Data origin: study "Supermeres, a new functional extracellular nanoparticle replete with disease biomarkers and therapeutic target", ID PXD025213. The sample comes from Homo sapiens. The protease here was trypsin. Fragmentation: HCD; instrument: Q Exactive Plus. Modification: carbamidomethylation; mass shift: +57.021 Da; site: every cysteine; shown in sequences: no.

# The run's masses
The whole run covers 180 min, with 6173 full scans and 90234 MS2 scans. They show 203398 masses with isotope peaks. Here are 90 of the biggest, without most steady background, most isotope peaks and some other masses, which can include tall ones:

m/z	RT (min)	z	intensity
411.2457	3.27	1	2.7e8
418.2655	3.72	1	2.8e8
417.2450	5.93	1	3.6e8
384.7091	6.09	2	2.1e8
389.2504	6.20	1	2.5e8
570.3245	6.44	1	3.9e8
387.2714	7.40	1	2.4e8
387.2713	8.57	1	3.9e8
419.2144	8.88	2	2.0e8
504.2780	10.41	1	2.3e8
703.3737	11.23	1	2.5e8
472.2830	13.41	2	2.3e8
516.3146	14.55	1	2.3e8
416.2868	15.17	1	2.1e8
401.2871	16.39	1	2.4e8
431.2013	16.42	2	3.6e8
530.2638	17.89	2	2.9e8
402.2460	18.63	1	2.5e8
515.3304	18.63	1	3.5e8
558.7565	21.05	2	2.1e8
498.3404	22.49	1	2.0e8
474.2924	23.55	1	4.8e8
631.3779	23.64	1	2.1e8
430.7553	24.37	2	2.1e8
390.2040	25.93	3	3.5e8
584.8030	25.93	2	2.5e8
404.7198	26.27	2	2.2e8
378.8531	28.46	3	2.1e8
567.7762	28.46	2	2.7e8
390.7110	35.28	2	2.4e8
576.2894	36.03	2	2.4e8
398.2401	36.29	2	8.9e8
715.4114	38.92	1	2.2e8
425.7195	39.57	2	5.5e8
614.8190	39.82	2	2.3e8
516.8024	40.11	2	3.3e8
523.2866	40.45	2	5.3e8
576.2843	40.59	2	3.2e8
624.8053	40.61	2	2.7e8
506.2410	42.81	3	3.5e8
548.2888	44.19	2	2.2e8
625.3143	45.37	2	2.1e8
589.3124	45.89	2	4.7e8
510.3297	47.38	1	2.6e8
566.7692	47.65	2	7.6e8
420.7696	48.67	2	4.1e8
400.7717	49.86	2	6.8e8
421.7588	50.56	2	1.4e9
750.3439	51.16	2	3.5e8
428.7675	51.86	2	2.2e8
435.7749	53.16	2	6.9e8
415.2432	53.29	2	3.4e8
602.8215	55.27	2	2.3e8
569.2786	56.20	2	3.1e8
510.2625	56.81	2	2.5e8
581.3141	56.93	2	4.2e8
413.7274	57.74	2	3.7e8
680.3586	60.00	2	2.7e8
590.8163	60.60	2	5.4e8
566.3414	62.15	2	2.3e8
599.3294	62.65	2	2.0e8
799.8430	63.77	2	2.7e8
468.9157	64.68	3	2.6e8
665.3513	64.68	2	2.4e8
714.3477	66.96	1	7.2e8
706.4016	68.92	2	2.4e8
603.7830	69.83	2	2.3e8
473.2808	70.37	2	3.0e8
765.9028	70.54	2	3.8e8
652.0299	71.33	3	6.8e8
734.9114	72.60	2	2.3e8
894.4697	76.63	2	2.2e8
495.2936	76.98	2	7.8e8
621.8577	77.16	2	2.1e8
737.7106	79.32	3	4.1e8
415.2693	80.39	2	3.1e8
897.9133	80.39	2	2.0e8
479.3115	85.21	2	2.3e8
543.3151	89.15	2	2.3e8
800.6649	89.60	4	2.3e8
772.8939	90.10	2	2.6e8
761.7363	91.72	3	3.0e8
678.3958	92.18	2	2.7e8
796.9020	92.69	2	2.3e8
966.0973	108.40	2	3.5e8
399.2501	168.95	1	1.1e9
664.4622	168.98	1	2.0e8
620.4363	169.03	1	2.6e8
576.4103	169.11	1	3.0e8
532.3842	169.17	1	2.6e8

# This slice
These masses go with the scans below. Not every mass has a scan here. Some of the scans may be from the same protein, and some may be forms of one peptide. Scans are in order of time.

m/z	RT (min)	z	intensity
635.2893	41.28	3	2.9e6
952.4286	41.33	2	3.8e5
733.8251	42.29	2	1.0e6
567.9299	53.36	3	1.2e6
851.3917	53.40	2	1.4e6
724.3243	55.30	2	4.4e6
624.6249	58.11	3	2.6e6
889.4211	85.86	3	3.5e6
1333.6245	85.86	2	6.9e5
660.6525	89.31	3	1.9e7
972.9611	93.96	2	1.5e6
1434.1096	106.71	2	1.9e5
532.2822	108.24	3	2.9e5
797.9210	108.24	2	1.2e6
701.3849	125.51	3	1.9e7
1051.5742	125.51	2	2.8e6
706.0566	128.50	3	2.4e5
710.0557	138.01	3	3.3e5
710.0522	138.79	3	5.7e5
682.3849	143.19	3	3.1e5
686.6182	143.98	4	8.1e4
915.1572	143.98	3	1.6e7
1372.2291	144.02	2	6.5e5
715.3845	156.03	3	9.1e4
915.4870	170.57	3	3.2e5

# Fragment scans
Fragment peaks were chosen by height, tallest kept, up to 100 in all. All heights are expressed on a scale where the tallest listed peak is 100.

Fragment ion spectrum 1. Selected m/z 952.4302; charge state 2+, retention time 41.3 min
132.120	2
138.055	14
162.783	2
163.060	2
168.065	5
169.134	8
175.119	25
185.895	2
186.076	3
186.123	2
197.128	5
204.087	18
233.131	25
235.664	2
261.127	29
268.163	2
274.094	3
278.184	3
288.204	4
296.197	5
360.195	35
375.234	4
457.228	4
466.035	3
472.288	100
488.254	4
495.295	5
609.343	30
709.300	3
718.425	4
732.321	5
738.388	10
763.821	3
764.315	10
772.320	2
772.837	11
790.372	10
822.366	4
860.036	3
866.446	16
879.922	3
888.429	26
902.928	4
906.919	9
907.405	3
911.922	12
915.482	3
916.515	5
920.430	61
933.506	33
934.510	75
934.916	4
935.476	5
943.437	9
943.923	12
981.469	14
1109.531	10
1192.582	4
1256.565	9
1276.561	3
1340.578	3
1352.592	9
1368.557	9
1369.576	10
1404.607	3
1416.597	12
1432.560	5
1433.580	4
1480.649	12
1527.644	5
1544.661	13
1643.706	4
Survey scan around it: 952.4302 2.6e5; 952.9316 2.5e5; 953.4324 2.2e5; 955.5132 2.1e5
Best candidate: M(+15.99)LVQCM(+15.99)QDQEHPSIR (99%)
From: Importin-5 (IPO5, O00410)
Fragment ions: 175.119 -> y1+, 197.128 -> b2-CH4SO+, 233.131 -> a2+, 261.127 -> b2+, 288.204 -> y2+, 296.197 -> b3-CH4SO+, 360.195 -> b3+, 375.234 -> y3+, 472.288 -> y4+, 488.254 -> b4+, 609.343 -> y5+, 738.388 -> y6+, 763.821 -> y12-H2O++, 764.315 -> y12-NH3++, 772.837 -> y12++, 790.372 -> y13-CH4SO++, 822.366 -> y13++, 866.446 -> y7+, 920.430 -> precursor-CH4SO++, 943.923 -> precursor-NH3++, 981.469 -> y8+, 1109.531 -> y9+, 1256.565 -> y10+, 1352.592 -> y11-CH4SO+, 1368.557 -> b11-CH4SO+, 1416.597 -> y11+, 1432.560 -> b11+, 1480.649 -> y12-CH4SO+, 1527.644 -> y12-NH3+, 1544.661 -> y12+, 1643.706 -> y13+

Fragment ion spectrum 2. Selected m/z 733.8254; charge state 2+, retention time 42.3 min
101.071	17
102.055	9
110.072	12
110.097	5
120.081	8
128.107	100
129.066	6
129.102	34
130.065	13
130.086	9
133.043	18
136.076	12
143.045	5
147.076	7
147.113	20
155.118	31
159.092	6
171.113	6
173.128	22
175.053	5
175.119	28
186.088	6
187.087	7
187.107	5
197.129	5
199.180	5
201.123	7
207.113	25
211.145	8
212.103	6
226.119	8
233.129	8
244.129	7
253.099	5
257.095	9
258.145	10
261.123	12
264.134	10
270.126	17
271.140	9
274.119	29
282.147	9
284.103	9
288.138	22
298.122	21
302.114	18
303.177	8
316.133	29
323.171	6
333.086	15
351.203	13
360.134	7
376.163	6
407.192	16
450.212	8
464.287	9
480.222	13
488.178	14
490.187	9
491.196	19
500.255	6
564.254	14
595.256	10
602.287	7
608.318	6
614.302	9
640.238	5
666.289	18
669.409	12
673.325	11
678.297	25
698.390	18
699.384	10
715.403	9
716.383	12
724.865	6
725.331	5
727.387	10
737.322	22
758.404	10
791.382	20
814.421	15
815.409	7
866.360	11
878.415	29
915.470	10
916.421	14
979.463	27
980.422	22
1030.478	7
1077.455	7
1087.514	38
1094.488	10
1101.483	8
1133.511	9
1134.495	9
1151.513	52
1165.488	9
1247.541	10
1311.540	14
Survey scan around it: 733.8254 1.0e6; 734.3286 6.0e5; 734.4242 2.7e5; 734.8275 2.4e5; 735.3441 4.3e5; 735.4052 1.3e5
Best candidate: (+42.01)-LCGDTSLNNM(+15.99)QR (85%)
From: Importin-5 (IPO5, O00410)
Fragment ions: 101.071 -> immonium Q, 128.107 -> a1+, 133.043 -> immonium C(cam), 175.119 -> y1+, 288.138 -> a2+, 298.122 -> b2-H2O+, 303.177 -> y2+, 316.133 -> b2+, 333.086 -> int(CGD), 450.212 -> y3+, 488.178 -> b4+, 500.255 -> y4-CH4SO+, 564.254 -> y4+, 614.302 -> y5-CH4SO+, 678.297 -> y5+, 727.387 -> y6-CH4SO+, 791.382 -> y6+, 814.421 -> y7-CH4SO+, 878.415 -> y7+, 979.463 -> y8+, 1077.455 -> y9-NH3+, 1087.514 -> y10-CH4SO+, 1094.488 -> y9+, 1151.513 -> y10+, 1247.541 -> y11-CH4SO+, 1311.540 -> y11+

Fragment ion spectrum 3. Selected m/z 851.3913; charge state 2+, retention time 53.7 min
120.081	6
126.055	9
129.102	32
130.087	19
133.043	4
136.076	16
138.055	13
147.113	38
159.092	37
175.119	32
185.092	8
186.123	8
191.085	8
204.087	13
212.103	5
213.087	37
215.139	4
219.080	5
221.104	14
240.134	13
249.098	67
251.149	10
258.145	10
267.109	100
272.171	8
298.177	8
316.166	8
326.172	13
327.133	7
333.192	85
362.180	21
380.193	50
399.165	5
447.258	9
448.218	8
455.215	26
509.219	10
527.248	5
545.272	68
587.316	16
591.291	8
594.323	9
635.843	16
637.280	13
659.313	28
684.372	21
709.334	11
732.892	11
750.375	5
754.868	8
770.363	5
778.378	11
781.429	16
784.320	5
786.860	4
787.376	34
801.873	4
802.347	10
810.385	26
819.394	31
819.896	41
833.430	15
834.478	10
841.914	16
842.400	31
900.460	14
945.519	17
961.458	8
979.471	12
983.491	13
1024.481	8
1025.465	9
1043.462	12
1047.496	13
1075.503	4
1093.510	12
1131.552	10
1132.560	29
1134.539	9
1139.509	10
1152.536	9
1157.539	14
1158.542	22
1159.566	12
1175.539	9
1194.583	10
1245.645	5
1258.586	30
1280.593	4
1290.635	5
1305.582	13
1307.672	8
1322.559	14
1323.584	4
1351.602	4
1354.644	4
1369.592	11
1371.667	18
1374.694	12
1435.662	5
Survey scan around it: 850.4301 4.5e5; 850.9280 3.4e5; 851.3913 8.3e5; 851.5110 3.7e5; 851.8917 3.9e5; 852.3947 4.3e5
Best candidate: EHIM(+15.99)QM(+15.99)LQNPDWK (99%)
From: Importin-5 (IPO5, O00410)
Fragment ions: 129.102 -> y1-H2O+, 130.087 -> y1-NH3+, 147.113 -> y1+, 159.092 -> immonium W, 185.092 -> int(PD-CO), 212.103 -> int(NP), 213.087 -> int(PD), 249.098 -> b2-H2O+, 251.149 -> int(HI), 267.109 -> b2+, 316.166 -> y2-NH3+, 333.192 -> y2+, 362.180 -> b3-H2O+, 380.193 -> b3+, 399.165 -> int(PDW), 448.218 -> y3+, 509.219 -> b4-H2O+, 545.272 -> y4+, 591.291 -> b5-CH4SO+, 637.280 -> b5-H2O+, 659.313 -> y5+, 709.334 -> y11-H2O++, 754.868 -> y12-CH4SO++, 784.320 -> b6-H2O+, 786.860 -> y12++, 787.376 -> y6+, 819.394 -> precursor-CH4SO++, 819.896 -> precursor-CH4SO++ M+1, 900.460 -> y7+, 979.471 -> b8-CH4SO+, 983.491 -> y8-CH4SO+, 1025.465 -> b8-H2O+, 1043.462 -> b8+, 1047.496 -> y8+, 1093.510 -> b9-CH4SO+, 1139.509 -> b9-H2O+, 1157.539 -> y9-H2O+, 1175.539 -> y9+, 1258.586 -> y10-CH4SO+, 1305.582 -> b11-CH4SO+, 1369.592 -> b11+, 1371.667 -> y11-CH4SO+, 1435.662 -> y11+

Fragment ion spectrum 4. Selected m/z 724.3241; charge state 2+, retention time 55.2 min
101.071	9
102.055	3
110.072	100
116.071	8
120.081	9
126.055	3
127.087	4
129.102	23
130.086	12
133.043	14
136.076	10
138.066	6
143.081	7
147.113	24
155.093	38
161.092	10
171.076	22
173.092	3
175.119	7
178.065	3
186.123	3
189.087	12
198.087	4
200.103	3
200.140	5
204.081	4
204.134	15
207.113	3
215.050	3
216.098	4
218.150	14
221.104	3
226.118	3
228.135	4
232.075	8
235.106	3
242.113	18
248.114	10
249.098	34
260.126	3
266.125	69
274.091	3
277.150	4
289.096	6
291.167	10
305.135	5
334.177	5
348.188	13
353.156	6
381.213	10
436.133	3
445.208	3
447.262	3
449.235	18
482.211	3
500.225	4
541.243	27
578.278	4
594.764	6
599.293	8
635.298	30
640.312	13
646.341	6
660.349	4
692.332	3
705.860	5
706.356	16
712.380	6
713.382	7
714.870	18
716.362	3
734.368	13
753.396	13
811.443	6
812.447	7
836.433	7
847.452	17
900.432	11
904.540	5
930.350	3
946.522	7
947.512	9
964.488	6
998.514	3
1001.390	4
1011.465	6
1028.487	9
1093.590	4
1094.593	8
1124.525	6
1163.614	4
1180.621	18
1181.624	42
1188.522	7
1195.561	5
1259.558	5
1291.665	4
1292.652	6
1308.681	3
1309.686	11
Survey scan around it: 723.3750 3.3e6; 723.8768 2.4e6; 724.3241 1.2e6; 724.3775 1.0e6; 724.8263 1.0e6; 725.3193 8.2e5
Best candidate: STACQM(+15.99)LVCYAK (99%)
From: Importin-5 (IPO5, O00410)
Fragment ions: 101.071 -> immonium Q, 129.102 -> y1-H2O+, 130.086 -> y1-NH3+, 133.043 -> immonium C(cam), 136.076 -> immonium Y, 147.113 -> y1+, 161.092 -> a2+, 171.076 -> b2-H2O+, 189.087 -> b2+, 200.140 -> y2-H2O+, 218.150 -> y2+, 242.113 -> b3-H2O+, 260.126 -> b3+, 381.213 -> y3+, 436.133 -> int(CQM(+15.99)), 541.243 -> y4+, 594.764 -> y9++, 640.312 -> y5+, 753.396 -> y6+, 836.433 -> y7-CH4SO+, 900.432 -> y7+, 964.488 -> y8-CH4SO+, 1011.465 -> y8-NH3+, 1028.487 -> y8+, 1124.525 -> y9-CH4SO+, 1188.522 -> y9+, 1195.561 -> y10-CH4SO+, 1259.558 -> y10+
Looks chimeric with: HQSFVLVGETGSGK (2+), giving 204.134 -> y2+, 266.125 -> b2+, 291.167 -> y3+, 348.188 -> y4+, 353.156 -> b3+, 449.235 -> y5+, 500.225 -> b4+, 578.278 -> y6+, 599.293 -> b5+, 635.298 -> y7+, 712.380 -> b6+, 734.368 -> y8+, 811.443 -> b7+, 847.452 -> y9+, 946.522 -> y10+, 1093.590 -> y11+, 1180.621 -> y12+, 1308.681 -> y13+

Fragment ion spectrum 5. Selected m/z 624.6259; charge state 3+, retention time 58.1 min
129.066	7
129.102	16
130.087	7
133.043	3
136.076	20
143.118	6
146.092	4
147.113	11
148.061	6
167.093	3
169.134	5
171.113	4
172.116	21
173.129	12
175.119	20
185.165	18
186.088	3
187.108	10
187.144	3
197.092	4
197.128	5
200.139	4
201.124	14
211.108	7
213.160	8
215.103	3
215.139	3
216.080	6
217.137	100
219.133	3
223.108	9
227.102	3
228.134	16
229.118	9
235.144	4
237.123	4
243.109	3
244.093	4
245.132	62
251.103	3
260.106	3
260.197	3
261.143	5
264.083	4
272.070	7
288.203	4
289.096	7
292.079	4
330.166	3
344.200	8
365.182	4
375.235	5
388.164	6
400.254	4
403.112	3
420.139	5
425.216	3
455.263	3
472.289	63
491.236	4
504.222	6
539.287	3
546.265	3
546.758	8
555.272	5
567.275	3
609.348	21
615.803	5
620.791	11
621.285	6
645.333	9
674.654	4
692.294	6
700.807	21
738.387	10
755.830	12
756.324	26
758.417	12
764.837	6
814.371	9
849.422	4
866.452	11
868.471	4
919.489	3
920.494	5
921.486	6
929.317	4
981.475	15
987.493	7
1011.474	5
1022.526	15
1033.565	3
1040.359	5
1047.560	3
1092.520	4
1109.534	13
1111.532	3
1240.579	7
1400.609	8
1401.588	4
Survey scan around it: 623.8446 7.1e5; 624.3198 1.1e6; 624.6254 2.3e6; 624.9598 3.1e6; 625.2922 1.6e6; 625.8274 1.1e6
Relative to scan 1, this peptide measures about 31.99 Da lighter. The peaks in common include that scan's y2+, y3+, y4+, y5+, y6+, y7+, y8+ and y9+.
Best candidate: MLVQCMQDQEHPSIR (99%)
From: Importin-5 (IPO5, O00410)
Fragment ions: 133.043 -> immonium C(cam), 173.129 -> int(SI-CO), 175.119 -> y1+, 185.165 -> int(LV-CO), 201.124 -> int(SI), 213.160 -> int(LV), 217.137 -> a2+, 228.134 -> y4-NH3++, 244.093 -> int(QD), 245.132 -> b2+, 260.106 -> int(MQ), 264.083 -> int(CM-CO), 288.203 -> y2+, 289.096 -> int(QC), 292.079 -> int(CM), 344.200 -> b3+, 375.235 -> y3+, 388.164 -> int(VQC), 420.139 -> int(QCM), 425.216 -> y7-NH3++, 455.263 -> y4-NH3+, 472.289 -> y4+, 491.236 -> y8++, 546.265 -> y9-H2O++, 546.758 -> y9-NH3++, 555.272 -> y9++, 609.348 -> y5+, 620.791 -> y10++, 692.294 -> y11-NH3++, 700.807 -> y11++, 738.387 -> y6+, 755.830 -> y12-H2O++, 756.324 -> y12-NH3++, 764.837 -> y12++, 814.371 -> y13++, 849.422 -> y7-NH3+, 866.452 -> y7+, 981.475 -> y8+, 1109.534 -> y9+, 1240.579 -> y10+, 1400.609 -> y11+

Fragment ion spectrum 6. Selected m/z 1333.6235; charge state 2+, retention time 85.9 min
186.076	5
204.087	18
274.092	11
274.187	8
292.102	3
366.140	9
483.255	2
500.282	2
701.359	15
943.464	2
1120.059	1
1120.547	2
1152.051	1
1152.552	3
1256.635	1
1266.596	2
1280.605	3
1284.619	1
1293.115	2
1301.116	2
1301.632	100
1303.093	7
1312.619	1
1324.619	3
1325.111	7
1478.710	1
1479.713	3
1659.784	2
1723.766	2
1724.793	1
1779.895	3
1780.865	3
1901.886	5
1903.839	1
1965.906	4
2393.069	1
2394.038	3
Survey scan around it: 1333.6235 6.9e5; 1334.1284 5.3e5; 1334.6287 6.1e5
Best candidate: YAEYFLRPM(+15.99)LQYVCDNSPEVR (90%)
From: Importin-5 (IPO5, O00410)
Fragment ions: 274.187 -> y2+, 483.255 -> y4-NH3+, 500.282 -> y4+, 701.359 -> y6+, 943.464 -> b7+, 1120.059 -> y18-CH4SO++, 1152.051 -> y18++, 1324.619 -> precursor-H2O++, 1325.111 -> precursor-NH3++, 1479.713 -> y12+, 1659.784 -> y14-CH4SO+, 1723.766 -> y14+, 1901.886 -> b15-CH4SO+, 1965.906 -> b15+, 2393.069 -> b19+

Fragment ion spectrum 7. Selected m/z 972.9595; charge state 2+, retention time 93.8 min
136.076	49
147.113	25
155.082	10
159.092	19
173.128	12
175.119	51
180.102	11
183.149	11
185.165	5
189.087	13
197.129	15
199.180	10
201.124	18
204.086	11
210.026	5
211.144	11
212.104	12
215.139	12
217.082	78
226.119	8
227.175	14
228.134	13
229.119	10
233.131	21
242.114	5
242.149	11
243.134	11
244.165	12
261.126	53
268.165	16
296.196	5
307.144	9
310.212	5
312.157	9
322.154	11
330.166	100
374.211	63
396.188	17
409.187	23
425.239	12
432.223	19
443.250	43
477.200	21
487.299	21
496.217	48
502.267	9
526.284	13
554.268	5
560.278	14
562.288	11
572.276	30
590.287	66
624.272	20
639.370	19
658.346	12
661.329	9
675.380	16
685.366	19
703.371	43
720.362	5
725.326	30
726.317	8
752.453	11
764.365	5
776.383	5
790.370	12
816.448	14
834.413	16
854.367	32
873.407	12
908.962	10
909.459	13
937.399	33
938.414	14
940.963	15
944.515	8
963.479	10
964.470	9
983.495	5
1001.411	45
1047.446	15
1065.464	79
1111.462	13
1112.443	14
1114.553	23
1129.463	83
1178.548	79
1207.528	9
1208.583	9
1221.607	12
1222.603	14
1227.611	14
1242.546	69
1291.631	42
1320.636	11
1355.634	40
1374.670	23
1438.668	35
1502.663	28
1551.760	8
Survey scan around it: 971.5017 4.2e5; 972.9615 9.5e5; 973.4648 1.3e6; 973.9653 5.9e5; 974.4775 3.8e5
Best candidate: SELLM(+15.99)IIQM(+31.99)ETQSSMR (55%) or SELLM(+15.99)IIQMETQSSM(+31.99)R (30%)
The doubt is over which residue is modified.
From: Importin-5 (IPO5, O00410)
Fragment ions for the leading candidate: 175.119 -> y1+, 189.087 -> a2+, 217.082 -> b2+, 312.157 -> b3-H2O+, 330.166 -> b3+, 374.211 -> int(LLM(+15.99)), 425.239 -> b4-H2O+, 443.250 -> b4+, 487.299 -> int(LLM(+15.99)I), 502.267 -> int(M(+15.99)IIQ), 526.284 -> b5-CH4SO+, 562.288 -> a5+, 572.276 -> b5-H2O+, 590.287 -> b5+, 639.370 -> b6-CH4SO+, 685.366 -> b6-H2O+, 703.371 -> b6+, 752.453 -> b7-CH4SO+, 816.448 -> b7+, 940.963 -> precursor-CH4SO++, 944.515 -> b8+, 1001.411 -> y8+, 1112.443 -> y9-NH3+, 1129.463 -> y9+, 1242.546 -> y10+, 1355.634 -> y11+, 1438.668 -> y12-CH4SO+, 1502.663 -> y12+, 1551.760 -> y13-CH4SO+

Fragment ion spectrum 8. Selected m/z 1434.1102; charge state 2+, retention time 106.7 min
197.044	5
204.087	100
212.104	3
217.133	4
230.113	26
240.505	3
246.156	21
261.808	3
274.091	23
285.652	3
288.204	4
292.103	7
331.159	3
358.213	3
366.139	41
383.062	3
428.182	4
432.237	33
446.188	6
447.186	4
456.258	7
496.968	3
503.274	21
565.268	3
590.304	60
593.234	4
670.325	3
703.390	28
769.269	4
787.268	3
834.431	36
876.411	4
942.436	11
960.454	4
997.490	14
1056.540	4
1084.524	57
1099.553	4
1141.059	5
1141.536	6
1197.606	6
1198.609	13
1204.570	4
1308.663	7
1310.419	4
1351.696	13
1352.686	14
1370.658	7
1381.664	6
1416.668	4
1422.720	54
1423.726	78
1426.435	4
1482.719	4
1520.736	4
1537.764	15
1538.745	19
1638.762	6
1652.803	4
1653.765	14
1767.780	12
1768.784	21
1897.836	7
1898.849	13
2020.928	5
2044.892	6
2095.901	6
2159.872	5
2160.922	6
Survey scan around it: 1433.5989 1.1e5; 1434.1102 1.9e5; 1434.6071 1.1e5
Best candidate: TQTDFNDM(+15.99)EDDDPQ(+0.98)ISYMISAWAR with an M+1 precursor (90%)
From: Importin-5 (IPO5, O00410)
Fragment ions: 212.104 -> b2-H2O+, 230.113 -> b2+, 246.156 -> y2+, 331.159 -> b3+, 428.182 -> b4-H2O+, 432.237 -> y3+, 446.188 -> b4+, 503.274 -> y4+, 590.304 -> y5+, 703.390 -> y6+, 834.431 -> y7+, 997.490 -> y8+, 1084.524 -> y9+, 1197.606 -> y10+, 1198.609 -> y10+ M+1, 1308.663 -> y11-H2O+, 1423.726 -> y12+, 1426.435 -> b12-NH3+, 1520.736 -> y13-H2O+, 1538.745 -> y13+, 1653.765 -> y14+, 1768.784 -> y15+, 1897.836 -> y16+, 1898.849 -> y16+ M+1, 2044.892 -> y17+, 2095.901 -> y18-CH4SO+, 2159.872 -> y18+

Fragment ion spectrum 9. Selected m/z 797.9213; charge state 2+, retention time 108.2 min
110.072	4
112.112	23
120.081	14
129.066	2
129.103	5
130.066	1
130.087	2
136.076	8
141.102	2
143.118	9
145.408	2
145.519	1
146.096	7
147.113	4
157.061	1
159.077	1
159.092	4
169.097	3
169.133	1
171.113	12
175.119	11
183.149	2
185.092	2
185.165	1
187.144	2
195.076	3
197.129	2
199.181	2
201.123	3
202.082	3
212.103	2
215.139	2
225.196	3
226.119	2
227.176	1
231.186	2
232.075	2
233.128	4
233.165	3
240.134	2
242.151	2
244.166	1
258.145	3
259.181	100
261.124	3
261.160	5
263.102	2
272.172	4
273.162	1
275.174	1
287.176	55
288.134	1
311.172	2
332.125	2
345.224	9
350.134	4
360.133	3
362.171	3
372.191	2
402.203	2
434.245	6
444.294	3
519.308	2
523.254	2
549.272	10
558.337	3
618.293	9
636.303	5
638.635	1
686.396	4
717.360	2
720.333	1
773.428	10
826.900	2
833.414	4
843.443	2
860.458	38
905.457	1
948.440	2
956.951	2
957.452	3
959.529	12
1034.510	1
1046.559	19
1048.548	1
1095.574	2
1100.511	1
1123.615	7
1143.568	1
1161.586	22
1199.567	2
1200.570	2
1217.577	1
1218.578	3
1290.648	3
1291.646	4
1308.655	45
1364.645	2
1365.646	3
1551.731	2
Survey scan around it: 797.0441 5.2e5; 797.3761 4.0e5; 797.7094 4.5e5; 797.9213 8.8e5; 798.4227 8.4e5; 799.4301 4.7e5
Best candidate: (+26.02)-FLFDSVSSQNVGLR (75%)
From: Importin-5 (IPO5, O00410), if the peptide is right
Fragment ions: 120.081 -> immonium F, 143.118 -> int(GL-CO), 146.096 -> a1+, 171.113 -> int(GL), 175.119 -> y1+, 233.165 -> int(LF-CO), 259.181 -> a2+, 261.160 -> int(LF), 263.102 -> int(FD), 287.176 -> b2+, 332.125 -> int(FDS-H2O), 345.224 -> y3+, 350.134 -> int(FDS), 434.245 -> b3+, 444.294 -> y4+, 549.272 -> b4+, 558.337 -> y5+, 618.293 -> b5-H2O+, 636.303 -> b5+, 686.396 -> y6+, 717.360 -> b6-H2O+, 773.428 -> y7+, 860.458 -> y8+, 959.529 -> y9+, 1046.559 -> y10+, 1143.568 -> y11-H2O+, 1161.586 -> y11+, 1290.648 -> y12-H2O+, 1291.646 -> y12-H2O+ M+1, 1308.655 -> y12+

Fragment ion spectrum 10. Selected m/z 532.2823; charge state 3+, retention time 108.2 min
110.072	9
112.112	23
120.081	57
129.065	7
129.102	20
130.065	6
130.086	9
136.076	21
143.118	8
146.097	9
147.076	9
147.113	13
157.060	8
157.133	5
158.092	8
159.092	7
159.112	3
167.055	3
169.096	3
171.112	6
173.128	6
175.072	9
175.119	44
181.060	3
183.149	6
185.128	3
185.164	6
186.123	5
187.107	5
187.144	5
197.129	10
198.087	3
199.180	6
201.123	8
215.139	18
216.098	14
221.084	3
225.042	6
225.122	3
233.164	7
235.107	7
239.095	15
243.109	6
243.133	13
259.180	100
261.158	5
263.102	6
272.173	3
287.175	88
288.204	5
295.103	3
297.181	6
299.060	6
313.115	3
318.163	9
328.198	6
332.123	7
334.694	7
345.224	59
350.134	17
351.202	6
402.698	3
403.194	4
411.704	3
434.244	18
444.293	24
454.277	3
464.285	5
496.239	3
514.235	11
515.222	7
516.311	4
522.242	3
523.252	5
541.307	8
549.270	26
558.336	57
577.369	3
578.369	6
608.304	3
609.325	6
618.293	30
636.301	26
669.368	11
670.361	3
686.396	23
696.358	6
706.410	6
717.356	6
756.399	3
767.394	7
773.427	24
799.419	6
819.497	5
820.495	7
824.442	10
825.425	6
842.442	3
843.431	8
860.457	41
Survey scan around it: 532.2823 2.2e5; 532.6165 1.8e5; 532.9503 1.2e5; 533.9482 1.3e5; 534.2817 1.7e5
Best candidate: (+26.02)-FLFDSVSSQNVGLR (85%)
From: Importin-5 (IPO5, O00410)
Fragment ions: 120.081 -> immonium F, 143.118 -> int(GL-CO), 146.097 -> a1+, 147.076 -> int(SS-CO), 157.060 -> int(SS-H2O), 158.092 -> y1-NH3+, 159.112 -> int(SV-CO), 169.096 -> int(SV-H2O), 171.112 -> int(GL), 175.072 -> int(SS), 175.119 -> y1+, 187.107 -> int(SV), 198.087 -> int(SQ-H2O), 216.098 -> int(SQ), 233.164 -> int(LF-CO), 235.107 -> int(FD-CO), 243.109 -> int(QN), 259.180 -> a2+, 261.158 -> int(LF), 263.102 -> int(FD), 287.175 -> b2+, 288.204 -> y2+, 328.198 -> y3-NH3+, 332.123 -> int(FDS-H2O), 345.224 -> y3+, 350.134 -> int(FDS), 434.244 -> b3+, 444.293 -> y4+, 541.307 -> y5-NH3+, 549.270 -> b4+, 558.336 -> y5+, 608.304 -> a5+, 618.293 -> b5-H2O+, 636.301 -> b5+, 669.368 -> y6-NH3+, 686.396 -> y6+, 717.356 -> b6-H2O+, 756.399 -> y7-NH3+, 773.427 -> y7+, 842.442 -> y8-H2O+, 843.431 -> y8-NH3+, 860.457 -> y8+

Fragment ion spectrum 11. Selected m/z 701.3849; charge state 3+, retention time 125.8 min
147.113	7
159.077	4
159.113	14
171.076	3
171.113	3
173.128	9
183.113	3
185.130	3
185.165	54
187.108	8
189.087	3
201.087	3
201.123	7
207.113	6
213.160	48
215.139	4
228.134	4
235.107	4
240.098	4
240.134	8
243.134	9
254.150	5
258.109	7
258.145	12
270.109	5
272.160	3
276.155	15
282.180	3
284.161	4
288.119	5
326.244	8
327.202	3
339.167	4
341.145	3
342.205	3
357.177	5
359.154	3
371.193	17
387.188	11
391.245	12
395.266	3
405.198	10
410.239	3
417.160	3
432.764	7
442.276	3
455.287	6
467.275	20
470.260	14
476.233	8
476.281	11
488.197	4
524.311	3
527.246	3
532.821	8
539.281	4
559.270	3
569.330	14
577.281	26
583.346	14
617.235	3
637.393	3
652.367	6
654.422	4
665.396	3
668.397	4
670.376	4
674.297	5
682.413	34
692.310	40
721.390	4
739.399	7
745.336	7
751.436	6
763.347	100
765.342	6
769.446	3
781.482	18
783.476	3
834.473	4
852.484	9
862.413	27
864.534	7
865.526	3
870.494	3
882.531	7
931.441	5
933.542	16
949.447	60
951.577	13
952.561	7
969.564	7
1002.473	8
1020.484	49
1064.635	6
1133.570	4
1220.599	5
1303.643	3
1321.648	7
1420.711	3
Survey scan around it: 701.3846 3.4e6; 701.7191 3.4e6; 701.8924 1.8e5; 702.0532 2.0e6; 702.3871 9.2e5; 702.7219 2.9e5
Best candidate: LVLEQVVTSIASVADTAEEK (99%)
From: Importin-5 (IPO5, O00410)
Fragment ions: 147.113 -> y1+, 159.077 -> int(AS), 159.113 -> int(SV-CO), 171.076 -> int(TS-H2O), 171.113 -> int(VA), 173.128 -> int(VT-CO), 183.113 -> int(VT-H2O), 185.130 -> int(IA), 185.165 -> a2+, 187.108 -> int(SV), 189.087 -> int(TS), 201.087 -> int(AE), 201.123 -> int(VT), 213.160 -> b2+, 215.139 -> int(LE-CO), 228.134 -> int(QV), 240.098 -> int(EQ-H2O), 243.134 -> int(LE), 254.150 -> int(SIA-H2O), 258.109 -> int(EQ), 258.145 -> y2-H2O+, 270.109 -> int(ADT-H2O), 272.160 -> int(SIA), 276.155 -> y2+, 288.119 -> int(ADT), 326.244 -> b3+, 327.202 -> int(QVV), 339.167 -> int(EQV-H2O), 342.205 -> int(VLE), 357.177 -> int(EQV), 359.154 -> int(ADTA), 371.193 -> int(LEQ), 387.188 -> y3-H2O+, 405.198 -> y3+, 417.160 -> int(DTAE), 455.287 -> b4+, 470.260 -> int(VLEQ), 476.233 -> y4+, 559.270 -> y5-H2O+, 577.281 -> y5+, 583.346 -> b5+, 654.422 -> a6+, 674.297 -> y6-H2O+, 682.413 -> b6+, 692.310 -> y6+, 745.336 -> y7-H2O+, 763.347 -> y7+, 781.482 -> b7+, 862.413 -> y8+, 882.531 -> b8+, 931.441 -> y9-H2O+, 949.447 -> y9+, 969.564 -> b9+, 1002.473 -> y10-H2O+, 1020.484 -> y10+, 1064.635 -> b10-H2O+, 1133.570 -> y11+, 1220.599 -> y12+, 1303.643 -> y13-H2O+, 1321.648 -> y13+, 1420.711 -> y14+

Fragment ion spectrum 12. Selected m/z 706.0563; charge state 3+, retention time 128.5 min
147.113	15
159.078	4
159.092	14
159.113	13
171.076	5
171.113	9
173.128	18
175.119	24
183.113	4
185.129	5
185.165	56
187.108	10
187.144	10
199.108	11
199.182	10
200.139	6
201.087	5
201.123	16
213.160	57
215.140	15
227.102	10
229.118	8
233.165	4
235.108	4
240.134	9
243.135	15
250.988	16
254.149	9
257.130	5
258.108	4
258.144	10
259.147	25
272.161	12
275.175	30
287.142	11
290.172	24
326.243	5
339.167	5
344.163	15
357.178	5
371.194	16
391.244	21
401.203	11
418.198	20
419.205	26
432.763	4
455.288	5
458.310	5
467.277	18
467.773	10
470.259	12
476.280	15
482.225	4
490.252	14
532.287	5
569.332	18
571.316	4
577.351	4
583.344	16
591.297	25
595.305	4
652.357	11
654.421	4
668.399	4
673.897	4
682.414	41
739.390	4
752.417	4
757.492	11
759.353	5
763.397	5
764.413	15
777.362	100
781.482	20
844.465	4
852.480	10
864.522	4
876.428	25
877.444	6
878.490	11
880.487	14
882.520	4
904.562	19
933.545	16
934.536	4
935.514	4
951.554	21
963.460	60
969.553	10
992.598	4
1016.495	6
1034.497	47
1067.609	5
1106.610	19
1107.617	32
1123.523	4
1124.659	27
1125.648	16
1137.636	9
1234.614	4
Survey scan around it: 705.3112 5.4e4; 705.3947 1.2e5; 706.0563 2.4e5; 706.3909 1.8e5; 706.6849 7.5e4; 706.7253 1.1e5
Relative to scan 11, the neutral mass is about 14.01 Da heavier. Shared peaks include scan 11's b3+, b4+, b5+, b6+, b7+, b8+, b9+ and y1+. Moved by the same mass: that scan's y2+ to 290.172, y4+ to 490.252, y5+ to 591.297, y7+ to 777.362, y8+ to 876.428.
Best candidate: LVLEQVVTSIASVADTAEE(+14.02)K (85%)
From: Importin-5 (IPO5, O00410)
Fragment ions: 147.113 -> y1+, 159.078 -> int(AS), 159.113 -> int(SV-CO), 171.113 -> int(VA), 173.128 -> int(VT-CO), 183.113 -> int(VT-H2O), 185.129 -> int(IA), 185.165 -> a2+, 187.108 -> int(SV), 201.087 -> int(AE), 201.123 -> int(VT), 213.160 -> b2+, 215.140 -> int(LE-CO), 240.134 -> int(ASV-H2O), 243.135 -> int(LE), 258.108 -> int(EQ), 258.144 -> int(ASV), 272.161 -> y2-H2O+, 290.172 -> y2+, 326.243 -> b3+, 339.167 -> int(EQV-H2O), 357.178 -> int(EQV), 371.194 -> int(LEQ), 401.203 -> y3-H2O+, 455.288 -> b4+, 470.259 -> int(VLEQ), 490.252 -> y4+, 583.344 -> b5+, 591.297 -> y5+, 654.421 -> a6+, 682.414 -> b6+, 759.353 -> y7-H2O+, 777.362 -> y7+, 781.482 -> b7+, 864.522 -> b8-H2O+, 876.428 -> y8+, 882.520 -> b8+, 951.554 -> b9-H2O+, 963.460 -> y9+, 969.553 -> b9+, 1016.495 -> y10-H2O+, 1034.497 -> y10+, 1234.614 -> y12+

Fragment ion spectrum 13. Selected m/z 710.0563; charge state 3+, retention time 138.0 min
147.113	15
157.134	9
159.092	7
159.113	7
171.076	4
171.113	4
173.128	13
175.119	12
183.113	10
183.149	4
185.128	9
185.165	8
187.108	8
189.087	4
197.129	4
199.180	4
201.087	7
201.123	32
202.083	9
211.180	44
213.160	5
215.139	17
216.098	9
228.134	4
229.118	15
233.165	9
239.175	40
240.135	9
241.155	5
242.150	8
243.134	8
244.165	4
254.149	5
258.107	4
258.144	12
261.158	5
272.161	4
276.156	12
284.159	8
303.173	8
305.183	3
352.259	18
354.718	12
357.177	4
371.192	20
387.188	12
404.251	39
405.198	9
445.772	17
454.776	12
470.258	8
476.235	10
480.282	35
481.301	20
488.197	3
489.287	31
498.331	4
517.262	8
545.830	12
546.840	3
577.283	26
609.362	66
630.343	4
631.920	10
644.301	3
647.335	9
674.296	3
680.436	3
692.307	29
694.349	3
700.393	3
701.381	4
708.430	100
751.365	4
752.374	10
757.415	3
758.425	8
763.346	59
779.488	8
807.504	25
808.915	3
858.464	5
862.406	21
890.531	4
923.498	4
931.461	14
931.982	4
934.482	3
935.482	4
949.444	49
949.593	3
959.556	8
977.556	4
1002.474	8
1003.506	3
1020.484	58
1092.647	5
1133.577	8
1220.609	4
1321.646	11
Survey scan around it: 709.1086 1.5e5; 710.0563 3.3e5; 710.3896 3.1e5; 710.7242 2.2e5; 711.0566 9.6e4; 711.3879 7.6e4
Compared with scan 11, the neutral mass is about 26.01 Da heavier. Shared peaks include scan 11's y5+, y6+, y7+, y9+, y10+, y11+, y12+ and y13+. Moved by the same mass: that scan's b2+ to 239.175, b3+ to 352.259, b4+ to 481.301, b5+ to 609.362, b6+ to 708.430.
Best candidate: (+26.02)-LVLEQVVTSIASVADTAEEK (90%)
From: Importin-5 (IPO5, O00410)
Fragment ions: 147.113 -> y1+, 157.134 -> int(IA-CO), 159.113 -> int(SV-CO), 171.076 -> int(TS-H2O), 171.113 -> int(VA), 173.128 -> int(VT-CO), 183.113 -> int(VT-H2O), 185.128 -> int(IA), 185.165 -> int(VL-CO), 187.108 -> int(SV), 189.087 -> int(TS), 201.087 -> int(AE), 201.123 -> int(VT), 211.180 -> a2+, 213.160 -> int(VL), 215.139 -> int(LE-CO), 228.134 -> int(QV), 239.175 -> b2+, 243.134 -> int(LE), 254.149 -> int(SIA-H2O), 258.107 -> int(EQ), 258.144 -> y2-H2O+, 272.161 -> int(SIA), 276.156 -> y2+, 352.259 -> b3+, 357.177 -> int(EQV), 371.192 -> int(LEQ), 387.188 -> y3-H2O+, 405.198 -> y3+, 470.258 -> int(VLEQ), 476.235 -> y4+, 481.301 -> b4+, 577.283 -> y5+, 609.362 -> b5+, 674.296 -> y6-H2O+, 680.436 -> a6+, 692.307 -> y6+, 708.430 -> b6+, 763.346 -> y7+, 807.504 -> b7+, 890.531 -> b8-H2O+, 949.444 -> y9+, 1002.474 -> y10-H2O+, 1020.484 -> y10+, 1133.577 -> y11+, 1220.609 -> y12+, 1321.646 -> y13+

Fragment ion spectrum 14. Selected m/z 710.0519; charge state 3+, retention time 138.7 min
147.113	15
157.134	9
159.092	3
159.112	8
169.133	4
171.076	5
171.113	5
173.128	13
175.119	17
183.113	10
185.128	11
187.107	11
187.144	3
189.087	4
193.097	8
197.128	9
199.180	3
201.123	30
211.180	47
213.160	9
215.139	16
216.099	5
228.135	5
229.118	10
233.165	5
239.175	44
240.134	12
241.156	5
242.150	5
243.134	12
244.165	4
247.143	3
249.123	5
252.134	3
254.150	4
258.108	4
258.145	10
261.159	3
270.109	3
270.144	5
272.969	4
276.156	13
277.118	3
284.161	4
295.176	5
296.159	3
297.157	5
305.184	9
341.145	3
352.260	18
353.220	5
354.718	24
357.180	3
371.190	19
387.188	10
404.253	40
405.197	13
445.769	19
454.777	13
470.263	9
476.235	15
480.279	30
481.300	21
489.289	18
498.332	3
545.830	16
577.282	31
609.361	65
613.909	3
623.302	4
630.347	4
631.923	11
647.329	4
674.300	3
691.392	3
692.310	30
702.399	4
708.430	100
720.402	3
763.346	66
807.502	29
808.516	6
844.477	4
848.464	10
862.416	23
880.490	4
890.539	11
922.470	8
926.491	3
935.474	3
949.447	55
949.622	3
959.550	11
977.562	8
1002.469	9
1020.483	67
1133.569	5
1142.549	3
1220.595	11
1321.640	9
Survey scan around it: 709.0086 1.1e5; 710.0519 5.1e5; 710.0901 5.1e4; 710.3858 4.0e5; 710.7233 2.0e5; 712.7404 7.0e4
Same precursor as scan 13. Shared peaks include scan 13's y5+, y6+, y7+, y9+, y10+, y11+, y12+ and y13+.
Best candidate: (+26.02)-LVLEQVVTSIASVADTAEEK (85%)
From: Importin-5 (IPO5, O00410)
Fragment ions: 147.113 -> y1+, 157.134 -> int(IA-CO), 159.112 -> int(SV-CO), 171.076 -> int(TS-H2O), 171.113 -> int(VA), 173.128 -> int(VT-CO), 183.113 -> int(VT-H2O), 185.128 -> int(IA), 187.107 -> int(SV), 189.087 -> int(TS), 201.123 -> int(VT), 211.180 -> a2+, 213.160 -> int(VL), 215.139 -> int(LE-CO), 228.135 -> int(QV), 239.175 -> b2+, 243.134 -> int(LE), 258.108 -> int(EQ), 258.145 -> y2-H2O+, 276.156 -> y2+, 352.260 -> b3+, 371.190 -> int(LEQ), 387.188 -> y3-H2O+, 405.197 -> y3+, 470.263 -> int(VLEQ), 476.235 -> y4+, 481.300 -> b4+, 577.282 -> y5+, 609.361 -> b5+, 674.300 -> y6-H2O+, 692.310 -> y6+, 708.430 -> b6+, 763.346 -> y7+, 807.502 -> b7+, 862.416 -> y8+, 890.539 -> b8-H2O+, 949.447 -> y9+, 977.562 -> b9-H2O+, 1002.469 -> y10-H2O+, 1020.483 -> y10+, 1133.569 -> y11+, 1220.595 -> y12+, 1321.640 -> y13+

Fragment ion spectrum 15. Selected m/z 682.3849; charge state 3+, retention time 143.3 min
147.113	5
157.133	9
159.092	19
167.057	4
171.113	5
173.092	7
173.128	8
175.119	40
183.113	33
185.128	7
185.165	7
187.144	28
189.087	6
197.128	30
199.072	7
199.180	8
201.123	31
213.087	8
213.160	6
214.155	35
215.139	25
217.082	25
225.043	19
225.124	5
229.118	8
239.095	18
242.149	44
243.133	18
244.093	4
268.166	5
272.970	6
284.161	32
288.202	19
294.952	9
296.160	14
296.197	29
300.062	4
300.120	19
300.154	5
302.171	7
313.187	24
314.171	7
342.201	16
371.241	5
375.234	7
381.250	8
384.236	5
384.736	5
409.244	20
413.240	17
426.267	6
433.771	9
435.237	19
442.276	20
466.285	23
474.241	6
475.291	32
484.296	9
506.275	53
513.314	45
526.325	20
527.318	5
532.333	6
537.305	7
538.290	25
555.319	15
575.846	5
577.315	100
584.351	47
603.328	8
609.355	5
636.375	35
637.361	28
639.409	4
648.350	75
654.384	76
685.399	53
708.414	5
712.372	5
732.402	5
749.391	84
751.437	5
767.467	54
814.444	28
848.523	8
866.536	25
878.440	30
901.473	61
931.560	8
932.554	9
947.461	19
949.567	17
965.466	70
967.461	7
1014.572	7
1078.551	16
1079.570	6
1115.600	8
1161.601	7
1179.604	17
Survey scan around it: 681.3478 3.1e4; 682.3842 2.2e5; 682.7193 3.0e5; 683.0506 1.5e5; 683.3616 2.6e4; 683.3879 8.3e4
Best candidate: QLALEVIVTLSETAAAM(+15.99)LR (99%)
From: Importin-5 (IPO5, O00410)
Fragment ions: 157.133 -> int(LA-CO), 173.092 -> int(TA), 173.128 -> int(VT-CO), 175.119 -> y1+, 183.113 -> int(VT-H2O), 185.128 -> int(LA), 185.165 -> int(VI-CO), 187.144 -> int(TL-CO), 189.087 -> int(SE-CO), 197.128 -> int(TL-H2O), 199.072 -> int(SE-H2O), 201.123 -> int(VT), 213.160 -> int(VI), 214.155 -> a2+, 215.139 -> int(TL), 217.082 -> int(SE), 225.124 -> b2-NH3+, 229.118 -> int(EV), 242.149 -> b2+, 243.133 -> int(LE), 284.161 -> int(TLS-H2O), 288.202 -> y2+, 296.160 -> b3-NH3+, 302.171 -> int(TLS), 313.187 -> b3+, 314.171 -> int(ALE), 342.201 -> int(LEV), 371.241 -> y3-CH4SO+, 409.244 -> b4-NH3+, 413.240 -> int(ALEV), 426.267 -> b4+, 435.237 -> y3+, 442.276 -> y4-CH4SO+, 506.275 -> y4+, 513.314 -> y5-CH4SO+, 527.318 -> a5+, 537.305 -> b5-H2O+, 538.290 -> b5-NH3+, 555.319 -> b5+, 577.315 -> y5+, 584.351 -> y6-CH4SO+, 636.375 -> b6-H2O+, 637.361 -> b6-NH3+, 648.350 -> y6+, 654.384 -> b6+, 685.399 -> y7-CH4SO+, 749.391 -> y7+, 767.467 -> b7+, 814.444 -> y8-CH4SO+, 848.523 -> b8-H2O+, 866.536 -> b8+, 878.440 -> y8+, 901.473 -> y9-CH4SO+, 947.461 -> y9-H2O+, 949.567 -> b9-H2O+, 965.466 -> y9+, 1078.551 -> y10+, 1115.600 -> y11-CH4SO+, 1161.601 -> y11-H2O+, 1179.604 -> y11+

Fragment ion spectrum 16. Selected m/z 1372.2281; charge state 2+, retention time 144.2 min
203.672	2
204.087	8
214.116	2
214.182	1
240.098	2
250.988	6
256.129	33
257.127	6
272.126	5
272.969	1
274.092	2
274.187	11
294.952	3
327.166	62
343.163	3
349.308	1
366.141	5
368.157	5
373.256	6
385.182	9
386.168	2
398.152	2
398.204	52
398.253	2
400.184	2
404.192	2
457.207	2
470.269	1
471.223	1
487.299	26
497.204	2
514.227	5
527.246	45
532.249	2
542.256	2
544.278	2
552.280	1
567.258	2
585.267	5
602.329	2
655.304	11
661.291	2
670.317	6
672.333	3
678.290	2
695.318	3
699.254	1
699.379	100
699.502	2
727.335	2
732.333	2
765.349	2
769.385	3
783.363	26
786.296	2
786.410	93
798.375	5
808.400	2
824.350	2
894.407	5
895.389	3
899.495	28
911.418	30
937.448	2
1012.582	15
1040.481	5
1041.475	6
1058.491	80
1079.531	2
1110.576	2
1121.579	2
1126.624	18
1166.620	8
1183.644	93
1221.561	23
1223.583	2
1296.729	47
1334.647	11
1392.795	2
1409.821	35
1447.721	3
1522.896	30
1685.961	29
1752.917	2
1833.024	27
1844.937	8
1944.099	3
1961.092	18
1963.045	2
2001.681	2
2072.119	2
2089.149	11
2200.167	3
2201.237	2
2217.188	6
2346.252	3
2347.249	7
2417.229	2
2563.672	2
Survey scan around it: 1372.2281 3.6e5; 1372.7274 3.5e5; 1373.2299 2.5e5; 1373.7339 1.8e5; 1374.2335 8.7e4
Best candidate: (+42.01)-AAAAAEQQQFYLLLGNLLSPDNVVR (99%)
From: Importin-5 (IPO5, O00410)
Fragment ions: 256.129 -> b3+, 257.127 -> int(QQ), 272.126 -> int(AAE), 274.187 -> y2+, 327.166 -> b4+, 343.163 -> int(AAAE), 368.157 -> int(EQQ-H2O), 373.256 -> y3+, 385.182 -> int(QQQ), 386.168 -> int(EQQ), 398.204 -> b5+, 400.184 -> int(AAEQ), 404.192 -> int(QQF), 457.207 -> int(AEQQ), 470.269 -> y4-NH3+, 487.299 -> y4+, 514.227 -> int(EQQQ), 527.246 -> b6+, 532.249 -> int(QQQF), 552.280 -> int(QFYL), 567.258 -> int(QQFY), 602.329 -> y5+, 655.304 -> b7+, 699.379 -> y6+, 765.349 -> b8-H2O+, 769.385 -> y7-NH3+, 783.363 -> b8+, 786.410 -> y7+, 899.495 -> y8+, 911.418 -> b9+, 1012.582 -> y9+, 1040.481 -> b10-H2O+, 1058.491 -> b10+, 1126.624 -> y10+, 1166.620 -> y11-NH3+, 1183.644 -> y11+, 1221.561 -> b11+, 1296.729 -> y12+, 1334.647 -> b12+, 1392.795 -> y13-NH3+, 1409.821 -> y13+, 1447.721 -> b13+, 1522.896 -> y14+, 1685.961 -> y15+, 1833.024 -> y16+, 1961.092 -> y17+, 2072.119 -> y18-NH3+, 2089.149 -> y18+, 2200.167 -> y19-NH3+, 2217.188 -> y19+, 2346.252 -> y20+, 2347.249 -> y20+ M+1

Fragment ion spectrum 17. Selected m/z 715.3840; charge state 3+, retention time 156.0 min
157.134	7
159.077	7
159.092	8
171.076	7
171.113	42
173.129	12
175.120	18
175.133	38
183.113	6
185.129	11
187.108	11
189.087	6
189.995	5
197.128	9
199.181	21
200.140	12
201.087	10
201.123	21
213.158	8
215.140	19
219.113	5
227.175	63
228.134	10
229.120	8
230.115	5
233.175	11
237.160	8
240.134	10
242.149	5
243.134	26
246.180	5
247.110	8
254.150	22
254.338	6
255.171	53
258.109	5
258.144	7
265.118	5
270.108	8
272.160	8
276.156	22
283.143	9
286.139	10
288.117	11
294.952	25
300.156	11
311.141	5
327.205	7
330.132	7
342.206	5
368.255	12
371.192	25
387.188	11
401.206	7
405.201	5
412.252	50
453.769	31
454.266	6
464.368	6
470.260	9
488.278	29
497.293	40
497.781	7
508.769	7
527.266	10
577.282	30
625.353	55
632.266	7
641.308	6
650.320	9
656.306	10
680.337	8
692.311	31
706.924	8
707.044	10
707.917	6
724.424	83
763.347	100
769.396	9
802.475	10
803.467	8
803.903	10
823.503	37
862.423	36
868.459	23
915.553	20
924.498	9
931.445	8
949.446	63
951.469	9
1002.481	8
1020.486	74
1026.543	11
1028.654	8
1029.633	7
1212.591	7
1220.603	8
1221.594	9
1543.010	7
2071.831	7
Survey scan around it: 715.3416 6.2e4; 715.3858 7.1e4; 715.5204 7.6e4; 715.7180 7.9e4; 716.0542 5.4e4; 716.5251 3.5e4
Compared with scan 11, the neutral mass is about 42.00 Da heavier. Shared peaks include that scan's y3+, y5+, y6+, y7+, y8+, y9+, y10+ and y12+. Moved by the same mass: that scan's b4+ to 497.293, b5+ to 625.353, b6+ to 724.424.
Best candidate: (+42.01)-LVLEQVVTSIASVADTAEEK (90%)
From: Importin-5 (IPO5, O00410)
Fragment ions: 157.134 -> int(IA-CO), 159.077 -> int(AS), 171.076 -> int(TS-H2O), 171.113 -> int(VA), 173.129 -> int(VT-CO), 183.113 -> int(VT-H2O), 185.129 -> int(IA), 187.108 -> int(SV), 189.087 -> int(TS), 200.140 -> int(QV-CO), 201.087 -> int(AE), 201.123 -> int(VT), 213.158 -> int(VL), 215.140 -> int(LE-CO), 227.175 -> a2+, 228.134 -> int(QV), 230.115 -> int(EQ-CO), 237.160 -> b2-H2O+, 243.134 -> int(LE), 254.150 -> int(SIA-H2O), 255.171 -> b2+, 258.109 -> int(EQ), 258.144 -> y2-H2O+, 270.108 -> int(ADT-H2O), 272.160 -> int(SIA), 276.156 -> y2+, 286.139 -> int(VAD), 288.117 -> int(ADT), 327.205 -> int(QVV), 330.132 -> int(AEE), 368.255 -> b3+, 371.192 -> int(LEQ), 387.188 -> y3-H2O+, 405.201 -> y3+, 470.260 -> int(VLEQ), 497.293 -> b4+, 577.282 -> y5+, 625.353 -> b5+, 692.311 -> y6+, 724.424 -> b6+, 763.347 -> y7+, 823.503 -> b7+, 862.423 -> y8+, 931.445 -> y9-H2O+, 949.446 -> y9+, 1002.481 -> y10-H2O+, 1020.486 -> y10+, 1220.603 -> y12+

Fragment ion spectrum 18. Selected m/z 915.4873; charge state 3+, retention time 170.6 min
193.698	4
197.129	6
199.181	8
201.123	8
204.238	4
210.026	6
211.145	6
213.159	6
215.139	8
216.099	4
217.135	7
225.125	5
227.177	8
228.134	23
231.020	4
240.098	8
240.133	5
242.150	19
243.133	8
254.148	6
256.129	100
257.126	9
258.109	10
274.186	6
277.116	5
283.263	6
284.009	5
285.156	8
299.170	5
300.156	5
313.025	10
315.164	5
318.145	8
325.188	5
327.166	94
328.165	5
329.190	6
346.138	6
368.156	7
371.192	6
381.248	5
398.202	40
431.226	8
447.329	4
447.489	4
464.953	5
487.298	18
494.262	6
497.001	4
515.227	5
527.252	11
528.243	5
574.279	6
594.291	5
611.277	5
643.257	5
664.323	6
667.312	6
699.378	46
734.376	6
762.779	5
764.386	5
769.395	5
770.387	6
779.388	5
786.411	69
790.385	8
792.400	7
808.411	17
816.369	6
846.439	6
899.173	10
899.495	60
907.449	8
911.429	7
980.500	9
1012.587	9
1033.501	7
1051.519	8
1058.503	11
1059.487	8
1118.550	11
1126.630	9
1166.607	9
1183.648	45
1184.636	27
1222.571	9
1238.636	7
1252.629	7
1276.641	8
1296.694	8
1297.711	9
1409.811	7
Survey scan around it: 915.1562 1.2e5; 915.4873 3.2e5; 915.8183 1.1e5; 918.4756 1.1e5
Against scan 16, the neutral mass is about 1.00 Da heavier. Recurring here: scan 16's y4+, y6+, y7+, y8+, y9+, y10+, y11+ and y13+. Moved by the same mass: scan 16's b3+ to 257.126, b4+ to 328.165, b6+ to 528.243, b10+ to 1059.487, b11+ to 1222.571.
Best candidate: (+43.01)-AAAAAEQQQFYLLLGNLLSPDNVVR (75%)
From: Importin-5 (IPO5, O00410), if the peptide is right
Fragment ions: 257.126 -> b3+, 274.186 -> y2+, 285.156 -> int(LGN), 328.165 -> b4+, 487.298 -> y4+, 528.243 -> b6+, 699.378 -> y6+, 769.395 -> y7-NH3+, 786.411 -> y7+, 899.495 -> y8+, 1012.587 -> y9+, 1059.487 -> b10+, 1126.630 -> y10+, 1166.607 -> y11-NH3+, 1183.648 -> y11+, 1222.571 -> b11+, 1409.811 -> y13+

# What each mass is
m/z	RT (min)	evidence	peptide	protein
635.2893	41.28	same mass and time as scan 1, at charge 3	M(+15.99)LVQCM(+15.99)QDQEHPSIR	IPO5
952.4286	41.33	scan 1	M(+15.99)LVQCM(+15.99)QDQEHPSIR	IPO5
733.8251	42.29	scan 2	(+42.01)-LCGDTSLNNM(+15.99)QR	IPO5
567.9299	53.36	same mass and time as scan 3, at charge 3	EHIM(+15.99)QM(+15.99)LQNPDWK	IPO5
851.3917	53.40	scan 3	EHIM(+15.99)QM(+15.99)LQNPDWK	IPO5
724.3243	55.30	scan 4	STACQM(+15.99)LVCYAK	IPO5
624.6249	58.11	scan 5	MLVQCMQDQEHPSIR	IPO5
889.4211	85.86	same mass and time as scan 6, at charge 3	YAEYFLRPM(+15.99)LQYVCDNSPEVR	IPO5
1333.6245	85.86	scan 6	YAEYFLRPM(+15.99)LQYVCDNSPEVR	IPO5
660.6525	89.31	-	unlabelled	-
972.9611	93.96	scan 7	SELLM(+15.99)IIQM(+31.99)ETQSSMR (site uncertain)	IPO5
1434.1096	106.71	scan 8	TQTDFNDM(+15.99)EDDDPQ(+0.98)ISYMISAWAR with an M+1 precursor	IPO5
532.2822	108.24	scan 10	(+26.02)-FLFDSVSSQNVGLR	IPO5
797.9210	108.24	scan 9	(+26.02)-FLFDSVSSQNVGLR (uncertain)	IPO5, if the peptide is right
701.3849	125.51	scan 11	LVLEQVVTSIASVADTAEEK	IPO5
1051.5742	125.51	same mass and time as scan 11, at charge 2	LVLEQVVTSIASVADTAEEK	IPO5
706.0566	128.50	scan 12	LVLEQVVTSIASVADTAEE(+14.02)K	IPO5
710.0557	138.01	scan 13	(+26.02)-LVLEQVVTSIASVADTAEEK	IPO5
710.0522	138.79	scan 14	(+26.02)-LVLEQVVTSIASVADTAEEK	IPO5
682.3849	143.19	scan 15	QLALEVIVTLSETAAAM(+15.99)LR	IPO5
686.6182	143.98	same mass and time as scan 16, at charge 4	(+42.01)-AAAAAEQQQFYLLLGNLLSPDNVVR	IPO5
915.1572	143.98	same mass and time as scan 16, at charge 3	(+42.01)-AAAAAEQQQFYLLLGNLLSPDNVVR	IPO5
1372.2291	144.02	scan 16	(+42.01)-AAAAAEQQQFYLLLGNLLSPDNVVR	IPO5
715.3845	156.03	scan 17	(+42.01)-LVLEQVVTSIASVADTAEEK	IPO5
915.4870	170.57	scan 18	(+43.01)-AAAAAEQQQFYLLLGNLLSPDNVVR (uncertain)	IPO5, if the peptide is right

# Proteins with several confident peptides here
- Scans 1, 2, 3, 4, 5, 6, 7, 8, 10, 11, 12, 13, 14, 15, 16 and 17: 11 peptides of Importin-5 (IPO5, O00410). These scans cover residues 2-26, 91-106, 135-148, 176-190, 265-295, 361-373, 507-526, 587-610, 679-690 and 902-922 of its 1097 residues. Scans 9 and 18 may belong here too.